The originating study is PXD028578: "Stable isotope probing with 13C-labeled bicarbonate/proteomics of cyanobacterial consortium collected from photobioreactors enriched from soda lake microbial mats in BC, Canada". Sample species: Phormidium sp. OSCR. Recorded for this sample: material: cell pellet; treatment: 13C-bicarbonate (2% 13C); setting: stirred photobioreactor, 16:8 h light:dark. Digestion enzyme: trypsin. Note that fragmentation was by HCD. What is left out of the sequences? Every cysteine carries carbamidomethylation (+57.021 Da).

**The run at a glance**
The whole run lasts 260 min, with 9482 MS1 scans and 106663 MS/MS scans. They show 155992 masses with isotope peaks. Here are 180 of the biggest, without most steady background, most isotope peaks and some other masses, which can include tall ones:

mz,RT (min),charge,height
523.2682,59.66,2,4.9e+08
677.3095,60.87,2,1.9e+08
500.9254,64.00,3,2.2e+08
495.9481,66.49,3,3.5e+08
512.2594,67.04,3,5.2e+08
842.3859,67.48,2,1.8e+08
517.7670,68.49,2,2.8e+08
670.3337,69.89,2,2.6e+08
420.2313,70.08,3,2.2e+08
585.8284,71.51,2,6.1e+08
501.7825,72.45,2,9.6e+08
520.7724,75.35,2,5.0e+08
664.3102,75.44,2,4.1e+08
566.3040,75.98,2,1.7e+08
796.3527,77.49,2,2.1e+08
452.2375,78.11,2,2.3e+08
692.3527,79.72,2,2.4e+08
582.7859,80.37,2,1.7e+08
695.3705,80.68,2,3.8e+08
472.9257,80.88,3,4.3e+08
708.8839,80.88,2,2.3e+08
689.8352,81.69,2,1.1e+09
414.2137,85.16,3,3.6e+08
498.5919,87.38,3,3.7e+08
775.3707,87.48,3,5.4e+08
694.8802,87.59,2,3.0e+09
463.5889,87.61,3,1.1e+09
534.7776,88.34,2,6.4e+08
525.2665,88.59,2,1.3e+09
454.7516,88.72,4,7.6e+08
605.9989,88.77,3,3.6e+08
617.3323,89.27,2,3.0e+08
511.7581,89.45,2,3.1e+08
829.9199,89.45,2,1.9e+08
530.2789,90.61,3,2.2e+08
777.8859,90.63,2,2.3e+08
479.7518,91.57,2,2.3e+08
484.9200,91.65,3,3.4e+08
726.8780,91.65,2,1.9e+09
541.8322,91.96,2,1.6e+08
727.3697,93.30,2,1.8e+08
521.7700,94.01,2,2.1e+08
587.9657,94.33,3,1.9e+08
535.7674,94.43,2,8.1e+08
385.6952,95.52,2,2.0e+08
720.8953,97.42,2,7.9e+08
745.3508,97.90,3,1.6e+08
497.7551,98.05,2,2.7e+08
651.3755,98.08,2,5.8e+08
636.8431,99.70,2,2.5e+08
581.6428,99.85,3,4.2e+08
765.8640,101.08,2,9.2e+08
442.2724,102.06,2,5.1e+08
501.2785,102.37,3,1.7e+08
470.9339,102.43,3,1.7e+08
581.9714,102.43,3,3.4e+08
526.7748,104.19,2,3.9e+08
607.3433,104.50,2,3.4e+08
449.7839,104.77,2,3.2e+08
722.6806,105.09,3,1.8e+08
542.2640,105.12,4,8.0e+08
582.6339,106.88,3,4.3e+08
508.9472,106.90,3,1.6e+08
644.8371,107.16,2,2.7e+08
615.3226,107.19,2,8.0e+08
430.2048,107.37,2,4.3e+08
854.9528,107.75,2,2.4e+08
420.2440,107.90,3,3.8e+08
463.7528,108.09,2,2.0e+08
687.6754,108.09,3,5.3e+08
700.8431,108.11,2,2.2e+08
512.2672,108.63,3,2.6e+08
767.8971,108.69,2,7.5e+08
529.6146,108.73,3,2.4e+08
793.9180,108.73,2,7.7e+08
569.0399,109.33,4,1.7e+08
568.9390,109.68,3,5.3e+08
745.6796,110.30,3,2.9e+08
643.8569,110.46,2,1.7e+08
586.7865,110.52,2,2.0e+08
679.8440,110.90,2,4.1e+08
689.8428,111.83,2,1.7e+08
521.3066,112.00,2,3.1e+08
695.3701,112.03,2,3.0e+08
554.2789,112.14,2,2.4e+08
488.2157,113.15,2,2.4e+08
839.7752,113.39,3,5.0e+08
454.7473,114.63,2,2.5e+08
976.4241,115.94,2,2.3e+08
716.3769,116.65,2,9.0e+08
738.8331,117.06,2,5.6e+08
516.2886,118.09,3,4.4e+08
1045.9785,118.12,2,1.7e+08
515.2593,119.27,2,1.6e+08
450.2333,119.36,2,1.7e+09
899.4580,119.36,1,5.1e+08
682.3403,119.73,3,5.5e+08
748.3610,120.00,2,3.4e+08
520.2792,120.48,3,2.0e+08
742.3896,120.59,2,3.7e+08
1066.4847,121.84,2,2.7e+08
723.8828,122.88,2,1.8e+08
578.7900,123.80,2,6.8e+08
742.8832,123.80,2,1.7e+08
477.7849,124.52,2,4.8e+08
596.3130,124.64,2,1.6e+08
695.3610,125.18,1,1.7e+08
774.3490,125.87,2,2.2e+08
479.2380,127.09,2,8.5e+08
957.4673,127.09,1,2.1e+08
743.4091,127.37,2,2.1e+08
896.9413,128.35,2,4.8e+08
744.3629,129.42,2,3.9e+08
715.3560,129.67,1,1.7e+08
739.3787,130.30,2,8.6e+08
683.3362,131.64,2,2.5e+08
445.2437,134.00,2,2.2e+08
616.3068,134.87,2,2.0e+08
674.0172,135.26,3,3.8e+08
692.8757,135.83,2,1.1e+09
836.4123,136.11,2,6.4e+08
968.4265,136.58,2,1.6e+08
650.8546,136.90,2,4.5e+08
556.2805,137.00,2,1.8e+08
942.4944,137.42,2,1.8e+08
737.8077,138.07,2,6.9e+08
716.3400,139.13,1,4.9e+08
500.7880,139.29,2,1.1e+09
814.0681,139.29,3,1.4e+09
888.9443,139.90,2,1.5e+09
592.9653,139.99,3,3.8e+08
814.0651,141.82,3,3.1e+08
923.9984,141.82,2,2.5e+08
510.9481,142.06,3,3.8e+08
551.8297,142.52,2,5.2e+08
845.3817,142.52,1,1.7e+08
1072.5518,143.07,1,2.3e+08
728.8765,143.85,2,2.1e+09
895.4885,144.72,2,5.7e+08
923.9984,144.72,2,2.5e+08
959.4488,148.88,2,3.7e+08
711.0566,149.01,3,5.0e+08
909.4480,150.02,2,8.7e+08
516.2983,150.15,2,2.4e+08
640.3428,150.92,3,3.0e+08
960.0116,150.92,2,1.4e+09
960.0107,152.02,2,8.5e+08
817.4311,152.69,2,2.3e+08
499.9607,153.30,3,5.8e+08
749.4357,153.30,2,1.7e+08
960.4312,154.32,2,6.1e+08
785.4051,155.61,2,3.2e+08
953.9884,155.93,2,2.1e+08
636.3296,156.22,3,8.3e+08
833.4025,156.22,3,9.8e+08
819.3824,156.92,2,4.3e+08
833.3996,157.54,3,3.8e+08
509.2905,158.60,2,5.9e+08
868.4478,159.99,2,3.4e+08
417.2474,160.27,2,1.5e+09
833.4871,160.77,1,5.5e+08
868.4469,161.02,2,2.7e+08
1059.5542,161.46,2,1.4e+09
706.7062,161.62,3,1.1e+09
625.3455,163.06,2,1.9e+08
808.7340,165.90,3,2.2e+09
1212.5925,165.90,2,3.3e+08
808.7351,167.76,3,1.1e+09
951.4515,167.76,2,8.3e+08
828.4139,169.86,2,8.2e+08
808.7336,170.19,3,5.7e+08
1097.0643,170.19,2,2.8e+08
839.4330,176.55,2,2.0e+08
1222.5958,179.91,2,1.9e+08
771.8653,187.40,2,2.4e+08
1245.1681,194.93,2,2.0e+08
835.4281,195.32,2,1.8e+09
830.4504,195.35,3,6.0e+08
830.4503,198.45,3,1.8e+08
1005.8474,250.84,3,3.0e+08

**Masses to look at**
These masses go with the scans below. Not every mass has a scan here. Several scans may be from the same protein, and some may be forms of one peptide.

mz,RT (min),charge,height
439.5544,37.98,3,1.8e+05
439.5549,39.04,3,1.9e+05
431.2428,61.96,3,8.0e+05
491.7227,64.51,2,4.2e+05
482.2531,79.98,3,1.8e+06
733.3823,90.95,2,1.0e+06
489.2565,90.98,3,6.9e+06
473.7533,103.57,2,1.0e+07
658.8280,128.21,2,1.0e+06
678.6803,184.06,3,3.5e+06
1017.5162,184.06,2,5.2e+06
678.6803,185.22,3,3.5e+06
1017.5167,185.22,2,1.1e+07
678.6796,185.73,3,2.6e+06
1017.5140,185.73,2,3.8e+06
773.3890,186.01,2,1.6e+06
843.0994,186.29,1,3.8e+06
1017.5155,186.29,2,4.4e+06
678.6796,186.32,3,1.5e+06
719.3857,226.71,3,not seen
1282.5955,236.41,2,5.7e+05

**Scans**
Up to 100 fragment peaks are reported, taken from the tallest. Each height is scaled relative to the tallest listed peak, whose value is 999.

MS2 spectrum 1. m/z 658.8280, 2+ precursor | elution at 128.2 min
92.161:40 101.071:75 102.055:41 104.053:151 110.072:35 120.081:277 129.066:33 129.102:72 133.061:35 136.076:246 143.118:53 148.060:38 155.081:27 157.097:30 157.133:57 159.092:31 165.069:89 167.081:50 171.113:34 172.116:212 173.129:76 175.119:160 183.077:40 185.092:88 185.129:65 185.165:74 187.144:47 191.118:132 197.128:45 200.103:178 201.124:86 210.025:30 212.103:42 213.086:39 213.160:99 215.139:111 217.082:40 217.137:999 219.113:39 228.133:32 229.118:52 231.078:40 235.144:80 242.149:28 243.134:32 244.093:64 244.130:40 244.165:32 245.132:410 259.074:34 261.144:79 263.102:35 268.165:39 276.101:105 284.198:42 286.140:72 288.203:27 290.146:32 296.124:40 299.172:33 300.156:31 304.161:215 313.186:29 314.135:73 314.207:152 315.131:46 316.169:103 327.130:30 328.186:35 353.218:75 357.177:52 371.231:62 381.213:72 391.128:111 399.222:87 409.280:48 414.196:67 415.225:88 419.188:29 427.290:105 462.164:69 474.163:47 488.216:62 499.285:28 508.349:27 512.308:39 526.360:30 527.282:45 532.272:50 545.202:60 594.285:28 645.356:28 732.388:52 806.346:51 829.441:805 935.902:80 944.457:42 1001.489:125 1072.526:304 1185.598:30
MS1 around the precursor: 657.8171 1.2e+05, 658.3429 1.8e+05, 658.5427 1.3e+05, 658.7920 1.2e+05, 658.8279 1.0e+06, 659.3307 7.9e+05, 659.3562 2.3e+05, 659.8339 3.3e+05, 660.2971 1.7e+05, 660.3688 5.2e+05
Matched peaks:
175.119 → y1
304.161 → y2
419.188 → y3
532.272 → y4
645.356 → y5
732.388 → y6
829.441 → y7
415.225 → y7(2+)
1001.489 → y9
1072.526 → y10
245.132 → b2
316.169 → b3
488.216 → b5
217.137 → a2
101.071 → AG-CO internal
129.066 → AG internal
157.097 → PS-CO internal
157.133 → LA-CO internal
167.081 → PS-H2O internal
173.129 → SI-CO internal
185.092 → PS internal
185.129 → LA internal
201.124 → SI internal
213.086 → DP internal
229.118 → LD internal
242.149 → LAG internal
244.093 → AGD internal
314.207 → SIL internal
357.177 → LAGD internal
102.055 → immonium E
104.053 → immonium M
Suggested sequence: MLAGDPSILDER
ID confidence: confident

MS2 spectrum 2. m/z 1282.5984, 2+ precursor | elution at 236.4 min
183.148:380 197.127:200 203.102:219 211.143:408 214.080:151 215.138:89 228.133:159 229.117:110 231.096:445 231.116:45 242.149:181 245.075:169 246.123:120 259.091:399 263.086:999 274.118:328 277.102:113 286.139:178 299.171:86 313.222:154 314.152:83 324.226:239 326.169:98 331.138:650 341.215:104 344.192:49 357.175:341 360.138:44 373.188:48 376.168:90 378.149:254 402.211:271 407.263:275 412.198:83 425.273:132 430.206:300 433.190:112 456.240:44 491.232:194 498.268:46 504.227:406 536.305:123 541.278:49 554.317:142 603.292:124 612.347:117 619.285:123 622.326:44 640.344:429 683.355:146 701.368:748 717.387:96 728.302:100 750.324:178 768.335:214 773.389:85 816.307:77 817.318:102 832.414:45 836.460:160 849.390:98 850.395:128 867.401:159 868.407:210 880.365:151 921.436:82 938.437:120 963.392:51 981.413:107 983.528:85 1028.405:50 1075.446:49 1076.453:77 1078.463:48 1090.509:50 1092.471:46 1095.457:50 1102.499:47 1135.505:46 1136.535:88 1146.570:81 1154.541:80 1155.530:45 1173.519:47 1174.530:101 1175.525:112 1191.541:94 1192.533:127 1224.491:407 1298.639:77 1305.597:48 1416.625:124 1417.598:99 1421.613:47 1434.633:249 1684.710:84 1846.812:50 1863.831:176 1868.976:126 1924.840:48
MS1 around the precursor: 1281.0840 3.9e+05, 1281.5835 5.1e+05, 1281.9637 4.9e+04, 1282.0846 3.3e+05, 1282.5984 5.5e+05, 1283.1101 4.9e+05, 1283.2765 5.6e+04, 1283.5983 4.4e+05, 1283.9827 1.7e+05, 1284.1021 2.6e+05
Matched peaks: no ion series assigned
Suggested sequence: no peptide assigned

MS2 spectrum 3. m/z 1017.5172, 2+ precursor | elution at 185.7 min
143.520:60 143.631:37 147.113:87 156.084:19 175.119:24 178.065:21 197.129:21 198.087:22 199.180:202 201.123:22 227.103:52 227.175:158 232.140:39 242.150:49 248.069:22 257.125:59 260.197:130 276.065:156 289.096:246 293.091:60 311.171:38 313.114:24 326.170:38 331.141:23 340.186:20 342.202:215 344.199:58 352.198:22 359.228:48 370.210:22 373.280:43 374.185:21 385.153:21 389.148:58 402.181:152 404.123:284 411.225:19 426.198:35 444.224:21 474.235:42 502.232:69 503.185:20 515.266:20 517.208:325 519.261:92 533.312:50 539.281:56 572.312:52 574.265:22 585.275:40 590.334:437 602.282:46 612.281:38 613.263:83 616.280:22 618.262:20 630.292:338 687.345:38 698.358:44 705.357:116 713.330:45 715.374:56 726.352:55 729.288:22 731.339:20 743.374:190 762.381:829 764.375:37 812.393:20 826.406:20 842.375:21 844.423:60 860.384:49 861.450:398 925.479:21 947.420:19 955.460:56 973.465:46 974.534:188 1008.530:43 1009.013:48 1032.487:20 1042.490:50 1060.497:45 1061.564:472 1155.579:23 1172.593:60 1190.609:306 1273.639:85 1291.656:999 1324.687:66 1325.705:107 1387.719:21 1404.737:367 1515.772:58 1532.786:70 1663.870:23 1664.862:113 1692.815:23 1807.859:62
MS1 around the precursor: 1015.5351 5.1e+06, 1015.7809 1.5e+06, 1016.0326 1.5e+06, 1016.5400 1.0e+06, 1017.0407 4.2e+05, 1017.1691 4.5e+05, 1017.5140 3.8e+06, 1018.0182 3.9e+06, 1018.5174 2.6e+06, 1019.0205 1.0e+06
Matched peaks:
147.113 → y1
260.197 → y2
373.280 → y3
533.312 → y4
590.334 → y5
705.357 → y6
762.381 → y7
861.450 → y8
974.534 → y9
1061.564 → y10
1190.609 → y11
1291.656 → y12
1404.737 → y13
1532.786 → y14
1692.815 → y15
1807.859 → y16
227.175 → b2
342.202 → b3
502.232 → b4
630.292 → b5
743.374 → b6
844.423 → b7
973.465 → b8
1060.497 → b9
687.345 → y6-H2O
1172.593 → y11-H2O
1273.639 → y12-H2O
1387.719 → y13-NH3
1515.772 → y14-NH3
612.281 → b5-H2O
613.263 → b5-NH3
726.352 → b6-NH3
826.406 → b7-H2O
955.460 → b8-H2O
1042.490 → b9-H2O
1155.579 → b10-H2O
199.180 → a2
474.235 → a4
201.123 → SL internal
242.150 → QI internal
248.069 → DC-CO internal
276.065 → DC internal
289.096 → CQ internal
331.141 → GCI internal
389.148 → LDC internal
402.181 → CQI internal
404.123 → DCQ internal
444.224 → GCIL internal
517.208 → LDCQ internal
Suggested sequence: LLDCQITESLVGDGCILK
ID confidence: confident

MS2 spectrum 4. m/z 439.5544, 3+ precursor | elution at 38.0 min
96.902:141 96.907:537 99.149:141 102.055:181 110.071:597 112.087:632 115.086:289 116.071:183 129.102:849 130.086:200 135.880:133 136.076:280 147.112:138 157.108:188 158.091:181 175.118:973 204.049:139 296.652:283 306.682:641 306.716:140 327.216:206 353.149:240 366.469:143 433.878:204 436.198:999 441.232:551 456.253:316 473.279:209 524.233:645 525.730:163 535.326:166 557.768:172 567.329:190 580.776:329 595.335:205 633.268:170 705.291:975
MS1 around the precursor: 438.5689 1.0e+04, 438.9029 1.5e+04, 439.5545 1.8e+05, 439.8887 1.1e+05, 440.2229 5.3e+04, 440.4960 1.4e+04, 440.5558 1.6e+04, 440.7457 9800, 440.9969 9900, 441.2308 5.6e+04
Matched peaks:
175.118 → y1
436.198 → y3
705.291 → y6
353.149 → y6(2+)
524.233 → y9(2+)
580.776 → y10(2+)
327.216 → b3
456.253 → b4
306.682 → b5(2+)
441.232 → b8(2+)
157.108 → y1-H2O
158.091 → y1-NH3
595.335 → b5-NH3
433.878 → parent-NH3(3+)
102.055 → immonium E
112.087 → immonium R-NH3
Suggested sequence: RIGERPGDTCR
ID confidence: confident

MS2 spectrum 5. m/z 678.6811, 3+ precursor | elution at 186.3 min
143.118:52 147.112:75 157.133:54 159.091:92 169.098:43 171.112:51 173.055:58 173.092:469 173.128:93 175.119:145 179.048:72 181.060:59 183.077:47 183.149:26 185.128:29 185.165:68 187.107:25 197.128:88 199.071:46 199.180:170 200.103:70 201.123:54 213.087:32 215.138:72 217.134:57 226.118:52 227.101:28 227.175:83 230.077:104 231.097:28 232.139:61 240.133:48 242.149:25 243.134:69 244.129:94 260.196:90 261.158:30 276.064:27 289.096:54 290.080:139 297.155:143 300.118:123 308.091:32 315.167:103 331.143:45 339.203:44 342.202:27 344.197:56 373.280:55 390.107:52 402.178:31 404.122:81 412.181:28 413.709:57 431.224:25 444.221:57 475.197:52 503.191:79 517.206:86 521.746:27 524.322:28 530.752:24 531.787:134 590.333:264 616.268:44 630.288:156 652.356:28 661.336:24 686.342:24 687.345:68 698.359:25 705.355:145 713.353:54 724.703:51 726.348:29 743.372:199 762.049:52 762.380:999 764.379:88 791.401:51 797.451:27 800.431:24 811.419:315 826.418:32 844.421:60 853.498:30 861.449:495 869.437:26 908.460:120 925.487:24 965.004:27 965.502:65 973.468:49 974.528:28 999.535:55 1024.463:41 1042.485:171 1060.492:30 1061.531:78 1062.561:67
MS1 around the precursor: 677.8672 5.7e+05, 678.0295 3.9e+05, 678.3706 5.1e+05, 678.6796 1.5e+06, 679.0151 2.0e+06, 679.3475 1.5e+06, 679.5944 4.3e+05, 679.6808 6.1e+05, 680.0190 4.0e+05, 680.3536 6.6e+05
The same neutral mass as scan 3, at another charge. Shared peaks include that scan's y1, y2, y3, y5, y6, y7, y8 and y9.
Matched peaks:
147.112 → y1
260.196 → y2
373.280 → y3
590.333 → y5
705.355 → y6
762.380 → y7
861.449 → y8
431.224 → y8(2+)
974.528 → y9
227.175 → b2
342.202 → b3
630.288 → b5
743.372 → b6
844.421 → b7
973.468 → b8
1060.492 → b9
687.345 → y6-H2O
726.348 → b6-NH3
826.418 → b7-H2O
1042.485 → b9-H2O
199.180 → a2
230.077 → GDG internal
331.143 → GCI internal
390.107 → GDGC internal
402.178 → CQI internal
404.122 → DCQ internal
517.206 → LDCQ internal
Suggested sequence: LLDCQITESLVGDGCILK
ID confidence: confident

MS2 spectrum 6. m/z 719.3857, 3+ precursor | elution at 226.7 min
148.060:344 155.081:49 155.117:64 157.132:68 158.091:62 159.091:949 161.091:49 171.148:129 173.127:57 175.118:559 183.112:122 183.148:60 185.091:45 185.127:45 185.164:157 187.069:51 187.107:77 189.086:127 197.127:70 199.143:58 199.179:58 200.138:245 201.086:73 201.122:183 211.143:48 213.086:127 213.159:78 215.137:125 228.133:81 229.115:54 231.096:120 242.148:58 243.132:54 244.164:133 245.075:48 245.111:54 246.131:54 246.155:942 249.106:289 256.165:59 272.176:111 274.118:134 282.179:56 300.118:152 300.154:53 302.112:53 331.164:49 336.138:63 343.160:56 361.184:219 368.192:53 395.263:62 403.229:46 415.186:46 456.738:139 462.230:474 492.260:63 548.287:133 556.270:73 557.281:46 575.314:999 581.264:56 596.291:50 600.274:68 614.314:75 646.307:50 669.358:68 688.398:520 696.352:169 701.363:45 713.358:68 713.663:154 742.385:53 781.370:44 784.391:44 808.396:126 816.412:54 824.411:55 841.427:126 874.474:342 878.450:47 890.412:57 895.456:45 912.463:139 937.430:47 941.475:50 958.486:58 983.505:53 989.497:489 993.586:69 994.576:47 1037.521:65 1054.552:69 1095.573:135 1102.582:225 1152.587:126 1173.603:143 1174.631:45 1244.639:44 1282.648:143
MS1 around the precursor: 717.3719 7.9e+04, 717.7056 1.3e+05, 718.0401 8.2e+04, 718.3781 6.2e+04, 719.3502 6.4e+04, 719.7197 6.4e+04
Matched peaks:
175.118 → y1
246.155 → y2
361.184 → y3
462.230 → y4
575.314 → y5
688.398 → y6
874.474 → y7
989.497 → y8
1102.582 → y9
1244.639 → y11
614.314 → b6
841.427 → b8
912.463 → b9
983.505 → b10
1054.552 → b11
1282.648 → b13
158.091 → y1-NH3
368.192 → b4-H2O
696.352 → b7-NH3
824.411 → b8-NH3
895.456 → b9-NH3
1037.521 → b11-NH3
157.132 → AL-CO internal
185.127 → AL internal
187.069 → DA internal
197.127 → TI-H2O internal
200.138 → VQ-CO internal
215.137 → TI internal
228.133 → VQ internal
256.165 → AAL internal
274.118 → DW-CO internal
300.154 → ALD internal
302.112 → DW internal
343.160 → DVQ internal
159.091 → immonium W
Suggested sequence: LGNTIDVQAAALDWLITDAR
ID confidence: confident

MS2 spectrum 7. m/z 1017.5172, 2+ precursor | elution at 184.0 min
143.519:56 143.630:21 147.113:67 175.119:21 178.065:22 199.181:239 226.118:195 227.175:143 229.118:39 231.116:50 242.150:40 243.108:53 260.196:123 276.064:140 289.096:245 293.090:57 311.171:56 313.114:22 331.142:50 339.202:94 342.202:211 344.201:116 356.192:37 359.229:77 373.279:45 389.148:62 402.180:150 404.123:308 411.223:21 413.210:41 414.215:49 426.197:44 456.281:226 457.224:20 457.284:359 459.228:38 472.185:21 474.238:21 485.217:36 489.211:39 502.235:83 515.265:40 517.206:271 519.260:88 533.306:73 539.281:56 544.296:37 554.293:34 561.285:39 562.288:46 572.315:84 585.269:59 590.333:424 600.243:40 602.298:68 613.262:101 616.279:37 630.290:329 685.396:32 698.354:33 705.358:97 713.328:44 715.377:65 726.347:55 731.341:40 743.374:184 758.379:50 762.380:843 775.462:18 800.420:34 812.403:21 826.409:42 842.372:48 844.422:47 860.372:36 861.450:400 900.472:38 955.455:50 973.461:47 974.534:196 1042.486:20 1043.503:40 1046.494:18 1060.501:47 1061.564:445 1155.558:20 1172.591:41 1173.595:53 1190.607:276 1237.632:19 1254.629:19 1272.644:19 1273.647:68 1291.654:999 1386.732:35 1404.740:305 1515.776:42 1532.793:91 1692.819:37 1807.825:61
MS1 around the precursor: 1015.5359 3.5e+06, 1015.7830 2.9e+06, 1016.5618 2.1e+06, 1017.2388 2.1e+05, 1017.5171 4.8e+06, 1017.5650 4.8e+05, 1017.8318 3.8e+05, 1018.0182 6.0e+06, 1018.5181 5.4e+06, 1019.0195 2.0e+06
The same precursor as scan 3, but 2 min earlier. The peaks in common include scan 3's y8, y9, y10, y11, y12, y13, y14 and y15.
Matched peaks:
147.113 → y1
260.196 → y2
373.279 → y3
533.306 → y4
590.333 → y5
705.358 → y6
762.380 → y7
861.450 → y8
974.534 → y9
1061.564 → y10
1190.607 → y11
1291.654 → y12
1404.740 → y13
1532.793 → y14
1692.819 → y15
227.175 → b2
342.202 → b3
502.235 → b4
630.290 → b5
743.374 → b6
844.422 → b7
973.461 → b8
1060.501 → b9
1272.644 → b11
1172.591 → y11-H2O
1273.647 → y12-H2O
1386.732 → y13-H2O
1515.776 → y14-NH3
613.262 → b5-NH3
726.347 → b6-NH3
826.409 → b7-H2O
955.455 → b8-H2O
1042.486 → b9-H2O
1254.629 → b11-H2O
199.181 → a2
474.238 → a4
602.298 → a5
715.377 → a6
229.118 → LD internal
242.150 → QI internal
276.064 → DC internal
289.096 → CQ internal
331.142 → GCI internal
389.148 → LDC internal
402.180 → CQI internal
404.123 → DCQ internal
517.206 → LDCQ internal
1173.595 → y11-H2O isotope
Suggested sequence: LLDCQITESLVGDGCILK
ID confidence: confident

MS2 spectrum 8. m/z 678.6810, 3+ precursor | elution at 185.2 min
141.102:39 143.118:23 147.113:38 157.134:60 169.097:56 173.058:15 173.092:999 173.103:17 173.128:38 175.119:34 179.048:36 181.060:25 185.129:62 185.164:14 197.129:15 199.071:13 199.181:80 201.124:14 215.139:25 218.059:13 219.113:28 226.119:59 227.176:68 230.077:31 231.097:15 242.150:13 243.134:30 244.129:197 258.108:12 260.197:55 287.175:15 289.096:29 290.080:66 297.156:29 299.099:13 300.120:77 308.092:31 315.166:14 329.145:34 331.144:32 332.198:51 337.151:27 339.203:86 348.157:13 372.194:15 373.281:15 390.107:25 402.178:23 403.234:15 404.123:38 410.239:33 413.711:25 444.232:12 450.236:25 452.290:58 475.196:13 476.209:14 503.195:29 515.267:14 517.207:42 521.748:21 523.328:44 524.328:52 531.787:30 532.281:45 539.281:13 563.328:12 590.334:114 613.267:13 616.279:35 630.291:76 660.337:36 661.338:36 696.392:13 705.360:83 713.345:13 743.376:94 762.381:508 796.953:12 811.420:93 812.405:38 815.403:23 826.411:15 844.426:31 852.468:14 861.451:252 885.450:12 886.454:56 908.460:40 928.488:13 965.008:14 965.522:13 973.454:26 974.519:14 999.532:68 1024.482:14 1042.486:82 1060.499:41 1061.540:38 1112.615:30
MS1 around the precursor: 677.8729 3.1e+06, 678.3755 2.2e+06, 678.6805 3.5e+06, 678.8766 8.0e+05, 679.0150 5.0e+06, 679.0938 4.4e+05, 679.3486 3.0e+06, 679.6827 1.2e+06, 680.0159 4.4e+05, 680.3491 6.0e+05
Same precursor as scan 5. The peaks in common include that scan's b9, y1, y2, y3, y5, y6, y7 and y8.
Matched peaks:
147.113 → y1
260.197 → y2
373.281 → y3
590.334 → y5
705.360 → y6
762.381 → y7
861.451 → y8
227.176 → b2
630.291 → b5
743.376 → b6
844.426 → b7
1060.499 → b9
613.267 → b5-NH3
826.411 → b7-H2O
1042.486 → b9-H2O
199.181 → a2
230.077 → GDG internal
329.145 → VGDG internal
331.144 → GCI internal
390.107 → GDGC internal
402.178 → CQI internal
404.123 → DCQ internal
517.207 → LDCQ internal
Suggested sequence: LLDCQITESLVGDGCILK
ID confidence: confident

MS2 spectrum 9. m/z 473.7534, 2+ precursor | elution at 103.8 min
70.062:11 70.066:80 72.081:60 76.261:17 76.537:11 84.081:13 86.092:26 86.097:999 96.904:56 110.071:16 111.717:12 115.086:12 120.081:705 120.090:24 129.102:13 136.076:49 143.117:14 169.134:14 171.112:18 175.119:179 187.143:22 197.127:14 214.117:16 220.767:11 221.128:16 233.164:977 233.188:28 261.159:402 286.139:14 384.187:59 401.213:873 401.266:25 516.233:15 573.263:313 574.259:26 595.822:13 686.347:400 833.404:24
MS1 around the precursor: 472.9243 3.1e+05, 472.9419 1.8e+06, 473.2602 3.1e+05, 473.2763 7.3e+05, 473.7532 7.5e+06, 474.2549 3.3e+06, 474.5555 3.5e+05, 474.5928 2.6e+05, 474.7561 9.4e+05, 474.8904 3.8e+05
Matched peaks: no ion series assigned
Suggested sequence: not identified

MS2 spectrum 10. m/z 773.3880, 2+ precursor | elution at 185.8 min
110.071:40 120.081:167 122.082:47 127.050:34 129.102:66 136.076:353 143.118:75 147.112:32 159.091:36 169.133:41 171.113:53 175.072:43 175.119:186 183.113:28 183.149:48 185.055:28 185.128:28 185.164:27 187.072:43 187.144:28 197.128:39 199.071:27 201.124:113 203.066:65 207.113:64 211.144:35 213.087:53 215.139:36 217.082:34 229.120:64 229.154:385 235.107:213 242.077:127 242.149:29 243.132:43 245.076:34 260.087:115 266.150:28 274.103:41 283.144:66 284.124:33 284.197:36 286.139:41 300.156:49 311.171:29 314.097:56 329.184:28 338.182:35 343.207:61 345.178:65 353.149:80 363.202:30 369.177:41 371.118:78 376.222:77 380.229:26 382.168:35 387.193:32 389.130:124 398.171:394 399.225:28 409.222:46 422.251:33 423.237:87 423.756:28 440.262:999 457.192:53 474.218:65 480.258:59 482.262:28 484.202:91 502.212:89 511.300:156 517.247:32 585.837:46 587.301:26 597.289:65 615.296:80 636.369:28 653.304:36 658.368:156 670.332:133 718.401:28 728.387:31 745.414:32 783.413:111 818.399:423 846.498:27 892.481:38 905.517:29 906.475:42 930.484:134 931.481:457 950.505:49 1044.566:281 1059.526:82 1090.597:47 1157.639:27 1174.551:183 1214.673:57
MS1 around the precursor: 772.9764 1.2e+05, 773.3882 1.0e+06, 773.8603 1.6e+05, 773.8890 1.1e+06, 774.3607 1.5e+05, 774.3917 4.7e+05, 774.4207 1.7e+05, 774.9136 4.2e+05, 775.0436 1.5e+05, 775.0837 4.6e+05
Matched peaks:
175.119 → y1
343.207 → y3
440.262 → y4
511.300 → y5
658.368 → y6
818.399 → y7
931.481 → y8
1044.566 → y9
1214.673 → y11
203.066 → b2
389.130 → b4
502.212 → b5
615.296 → b6
728.387 → b7
422.251 → y4-H2O
423.237 → y4-NH3
185.055 → b2-H2O
314.097 → b3-H2O
371.118 → b4-H2O
484.202 → b5-H2O
597.289 → b6-H2O
175.072 → a2
474.218 → a5
587.301 → a6
143.118 → GL-CO internal
171.113 → GL internal
187.072 → EG internal
199.071 → SE-H2O internal
217.082 → SE internal
266.150 → APP internal
274.103 → SEG internal
284.197 → GLL internal
300.156 → EGL internal
120.081 → immonium F
Suggested sequence: DSEGLLLCFAPPAR
ID confidence: confident

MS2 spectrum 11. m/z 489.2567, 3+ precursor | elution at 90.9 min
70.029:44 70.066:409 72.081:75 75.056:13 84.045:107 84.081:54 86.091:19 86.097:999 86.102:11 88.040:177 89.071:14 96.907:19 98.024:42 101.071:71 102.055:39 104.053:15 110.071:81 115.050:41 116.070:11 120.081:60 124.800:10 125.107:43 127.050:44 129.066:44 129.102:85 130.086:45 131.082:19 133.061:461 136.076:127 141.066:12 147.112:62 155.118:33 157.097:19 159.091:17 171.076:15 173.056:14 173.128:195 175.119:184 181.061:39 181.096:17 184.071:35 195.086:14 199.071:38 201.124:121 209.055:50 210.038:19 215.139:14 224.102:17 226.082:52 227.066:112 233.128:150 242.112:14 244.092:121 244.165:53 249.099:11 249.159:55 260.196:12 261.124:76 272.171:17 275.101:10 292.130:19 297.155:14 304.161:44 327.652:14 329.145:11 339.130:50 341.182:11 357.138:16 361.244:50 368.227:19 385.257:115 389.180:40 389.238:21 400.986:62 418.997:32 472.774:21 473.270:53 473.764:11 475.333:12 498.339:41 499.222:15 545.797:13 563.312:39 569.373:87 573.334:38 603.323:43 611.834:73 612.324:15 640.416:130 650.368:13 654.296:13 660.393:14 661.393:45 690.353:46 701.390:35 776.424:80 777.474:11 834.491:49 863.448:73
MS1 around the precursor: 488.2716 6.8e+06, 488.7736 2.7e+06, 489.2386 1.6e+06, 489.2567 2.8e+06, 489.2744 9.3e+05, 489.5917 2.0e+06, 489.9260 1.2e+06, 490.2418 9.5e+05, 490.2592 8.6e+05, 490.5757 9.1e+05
Matched peaks:
175.119 → y1
385.257 → y3
498.339 → y4
569.373 → y5
640.416 → y6
777.474 → y7
389.238 → y7(2+)
834.491 → y8
563.312 → y10(2+)
611.834 → y11(2+)
244.092 → b2
368.227 → y3-NH3
473.270 → y9-NH3(2+)
603.323 → y11-NH3(2+)
226.082 → b2-H2O
227.066 → b2-NH3
88.040 → a1
195.086 → GH internal
233.128 → PY-CO internal
261.124 → PY internal
292.130 → YQ internal
389.180 → QPY internal
654.296 → PYQGHA internal
70.066 → immonium P
84.045 → immonium Q-NH3
86.097 → immonium L/I
101.071 → immonium Q
110.071 → immonium H
136.076 → immonium Y
Suggested sequence: DQPYQGHAALPLR
ID confidence: confident

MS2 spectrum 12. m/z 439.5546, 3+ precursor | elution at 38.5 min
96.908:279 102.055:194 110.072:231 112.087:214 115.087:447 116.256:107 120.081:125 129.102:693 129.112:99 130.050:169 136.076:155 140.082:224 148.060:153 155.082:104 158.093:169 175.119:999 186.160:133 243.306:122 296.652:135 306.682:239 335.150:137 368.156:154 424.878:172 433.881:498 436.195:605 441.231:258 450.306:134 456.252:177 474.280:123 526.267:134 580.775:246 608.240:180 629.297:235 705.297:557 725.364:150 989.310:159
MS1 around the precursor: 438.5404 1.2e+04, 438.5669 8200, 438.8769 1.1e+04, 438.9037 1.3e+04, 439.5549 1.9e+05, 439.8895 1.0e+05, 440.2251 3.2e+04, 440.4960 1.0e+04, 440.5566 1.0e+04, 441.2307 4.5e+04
Same precursor as scan 4. Recurring here: that scan's b4, b5(2+), b8(2+), y1, y3, y6 and y10(2+).
Matched peaks:
175.119 → y1
335.150 → y2
436.195 → y3
608.240 → y5
705.297 → y6
580.775 → y10(2+)
456.252 → b4
306.682 → b5(2+)
441.231 → b8(2+)
158.093 → y1-NH3
129.112 → a1
433.881 → parent-NH3(3+)
155.082 → PG internal
102.055 → immonium E
112.087 → immonium R-NH3
Suggested sequence: RIGERPGDTCR
ID confidence: confident

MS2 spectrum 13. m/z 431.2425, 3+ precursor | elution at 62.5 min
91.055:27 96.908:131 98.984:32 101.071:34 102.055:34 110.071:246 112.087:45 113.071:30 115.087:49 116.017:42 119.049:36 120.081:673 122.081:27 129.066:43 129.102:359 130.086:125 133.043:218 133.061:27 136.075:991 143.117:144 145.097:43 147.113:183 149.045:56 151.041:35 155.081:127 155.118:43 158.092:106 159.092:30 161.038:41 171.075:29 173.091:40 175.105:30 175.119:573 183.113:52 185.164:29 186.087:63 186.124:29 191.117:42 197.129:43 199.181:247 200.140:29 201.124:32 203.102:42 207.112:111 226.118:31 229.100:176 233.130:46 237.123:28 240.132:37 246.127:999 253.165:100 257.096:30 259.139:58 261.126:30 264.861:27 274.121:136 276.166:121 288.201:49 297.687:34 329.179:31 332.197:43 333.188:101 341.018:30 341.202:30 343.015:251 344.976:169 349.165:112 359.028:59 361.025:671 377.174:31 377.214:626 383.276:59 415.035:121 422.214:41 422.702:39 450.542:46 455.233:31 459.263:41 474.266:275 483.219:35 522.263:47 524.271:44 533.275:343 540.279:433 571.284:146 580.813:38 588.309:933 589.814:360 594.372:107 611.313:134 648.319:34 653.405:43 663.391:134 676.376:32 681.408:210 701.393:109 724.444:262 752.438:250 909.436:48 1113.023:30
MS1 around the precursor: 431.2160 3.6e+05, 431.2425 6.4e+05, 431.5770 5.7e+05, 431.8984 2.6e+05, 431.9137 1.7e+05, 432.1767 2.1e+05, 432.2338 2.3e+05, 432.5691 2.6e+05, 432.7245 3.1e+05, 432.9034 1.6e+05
Matched peaks:
175.119 → y1
276.166 → y2
377.214 → y3
540.279 → y4
611.313 → y5
909.436 → y9
455.233 → y9(2+)
533.275 → y10(2+)
589.814 → y11(2+)
383.276 → b3
594.372 → b6
297.687 → b6(2+)
681.408 → b7
341.202 → b7(2+)
752.438 → b8
158.092 → y1-NH3
259.139 → y2-NH3
522.263 → y4-H2O
524.271 → y10-H2O(2+)
580.813 → y11-H2O(2+)
663.391 → b7-H2O
332.197 → b7-H2O(2+)
199.181 → a2
653.405 → a7
724.444 → a8
112.087 → immonium R-NH3
136.075 → immonium Y
Suggested sequence: LIRPGGSAYTTR
ID confidence: confident

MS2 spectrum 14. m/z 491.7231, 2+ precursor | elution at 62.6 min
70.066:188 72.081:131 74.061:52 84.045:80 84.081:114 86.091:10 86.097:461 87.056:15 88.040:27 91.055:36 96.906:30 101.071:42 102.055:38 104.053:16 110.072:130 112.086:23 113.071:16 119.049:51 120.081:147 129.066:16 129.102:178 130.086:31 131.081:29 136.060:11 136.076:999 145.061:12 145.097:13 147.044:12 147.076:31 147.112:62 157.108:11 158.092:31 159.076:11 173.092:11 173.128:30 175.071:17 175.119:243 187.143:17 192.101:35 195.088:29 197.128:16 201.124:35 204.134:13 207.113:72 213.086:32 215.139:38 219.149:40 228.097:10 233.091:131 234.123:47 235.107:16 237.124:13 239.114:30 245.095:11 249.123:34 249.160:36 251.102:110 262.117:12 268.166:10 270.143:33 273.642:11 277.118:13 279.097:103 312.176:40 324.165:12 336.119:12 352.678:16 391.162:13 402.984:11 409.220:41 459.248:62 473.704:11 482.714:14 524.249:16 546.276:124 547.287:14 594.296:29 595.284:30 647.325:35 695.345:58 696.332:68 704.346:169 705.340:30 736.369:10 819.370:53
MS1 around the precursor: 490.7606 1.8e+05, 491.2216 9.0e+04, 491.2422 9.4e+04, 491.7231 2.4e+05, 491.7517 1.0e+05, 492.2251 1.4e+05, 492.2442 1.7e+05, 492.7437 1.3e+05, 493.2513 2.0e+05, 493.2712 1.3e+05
Matched peaks:
175.119 → y1
312.176 → y2
459.248 → y3
546.276 → y4
273.642 → y4(2+)
647.325 → y5
324.165 → y5(2+)
704.346 → y6
352.678 → y6(2+)
819.370 → y7
279.097 → b2
336.119 → b3
157.108 → y1-H2O
158.092 → y1-NH3
251.102 → a2
482.714 → parent-H2O(2+)
131.081 → GT-CO internal
159.076 → GT internal
207.113 → SF-CO internal
235.107 → SF internal
74.061 → immonium T
88.040 → immonium D
110.072 → immonium H
112.086 → immonium R-NH3
120.081 → immonium F
136.076 → immonium Y
Suggested sequence: YDGTSFHR
ID confidence: confident

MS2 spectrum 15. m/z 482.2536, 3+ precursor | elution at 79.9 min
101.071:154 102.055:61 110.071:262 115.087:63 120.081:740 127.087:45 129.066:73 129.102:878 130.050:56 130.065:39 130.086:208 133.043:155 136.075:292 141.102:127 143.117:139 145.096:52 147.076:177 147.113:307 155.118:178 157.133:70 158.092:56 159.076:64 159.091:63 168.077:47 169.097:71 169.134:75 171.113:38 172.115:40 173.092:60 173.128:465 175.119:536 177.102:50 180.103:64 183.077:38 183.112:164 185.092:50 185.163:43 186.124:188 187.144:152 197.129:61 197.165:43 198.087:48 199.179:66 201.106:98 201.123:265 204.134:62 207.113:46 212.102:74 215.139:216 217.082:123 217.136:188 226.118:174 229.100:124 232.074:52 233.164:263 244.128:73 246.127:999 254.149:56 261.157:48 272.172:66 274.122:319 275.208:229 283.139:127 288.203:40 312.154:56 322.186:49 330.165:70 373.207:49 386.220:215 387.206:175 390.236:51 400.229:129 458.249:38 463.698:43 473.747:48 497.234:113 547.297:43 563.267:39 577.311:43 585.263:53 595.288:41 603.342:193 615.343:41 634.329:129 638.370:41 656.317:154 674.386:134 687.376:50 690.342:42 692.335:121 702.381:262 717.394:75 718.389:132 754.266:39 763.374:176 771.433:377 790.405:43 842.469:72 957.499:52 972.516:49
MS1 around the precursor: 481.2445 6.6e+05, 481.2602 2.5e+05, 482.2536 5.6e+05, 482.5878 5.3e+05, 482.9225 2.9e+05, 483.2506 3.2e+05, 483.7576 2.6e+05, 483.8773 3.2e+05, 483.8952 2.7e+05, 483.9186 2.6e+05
Matched peaks:
147.113 → y1
275.208 → y2
390.236 → y3
603.342 → y5
674.386 → y6
771.433 → y7
386.220 → y7(2+)
842.469 → y8
957.499 → y9
274.122 → b2
387.206 → b3
129.102 → y1-H2O
130.086 → y1-NH3
373.207 → y3-NH3
577.311 → y11-H2O(2+)
585.263 → b5-H2O
656.317 → b6-H2O
133.043 → a1
246.127 → a2
283.139 → PAN internal
312.154 → LTD-H2O internal
330.165 → LTD internal
497.234 → PANVD internal
Suggested sequence: CLLTDAPANVDKK
ID confidence: confident

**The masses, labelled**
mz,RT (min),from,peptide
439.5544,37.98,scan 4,RIGERPGDTCR
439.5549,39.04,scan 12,RIGERPGDTCR
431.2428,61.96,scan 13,LIRPGGSAYTTR
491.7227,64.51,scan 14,YDGTSFHR
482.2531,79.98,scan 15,CLLTDAPANVDKK
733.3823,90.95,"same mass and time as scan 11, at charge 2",DQPYQGHAALPLR
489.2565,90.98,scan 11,DQPYQGHAALPLR
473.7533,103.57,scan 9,unknown
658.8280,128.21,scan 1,MLAGDPSILDER
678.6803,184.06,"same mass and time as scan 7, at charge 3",LLDCQITESLVGDGCILK
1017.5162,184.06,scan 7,LLDCQITESLVGDGCILK
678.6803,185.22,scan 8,LLDCQITESLVGDGCILK
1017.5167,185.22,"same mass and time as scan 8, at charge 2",LLDCQITESLVGDGCILK
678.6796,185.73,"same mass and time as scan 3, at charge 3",LLDCQITESLVGDGCILK
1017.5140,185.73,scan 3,LLDCQITESLVGDGCILK
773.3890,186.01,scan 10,DSEGLLLCFAPPAR
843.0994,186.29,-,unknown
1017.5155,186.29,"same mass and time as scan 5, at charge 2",LLDCQITESLVGDGCILK
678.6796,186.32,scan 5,LLDCQITESLVGDGCILK
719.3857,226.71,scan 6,LGNTIDVQAAALDWLITDAR
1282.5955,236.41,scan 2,unknown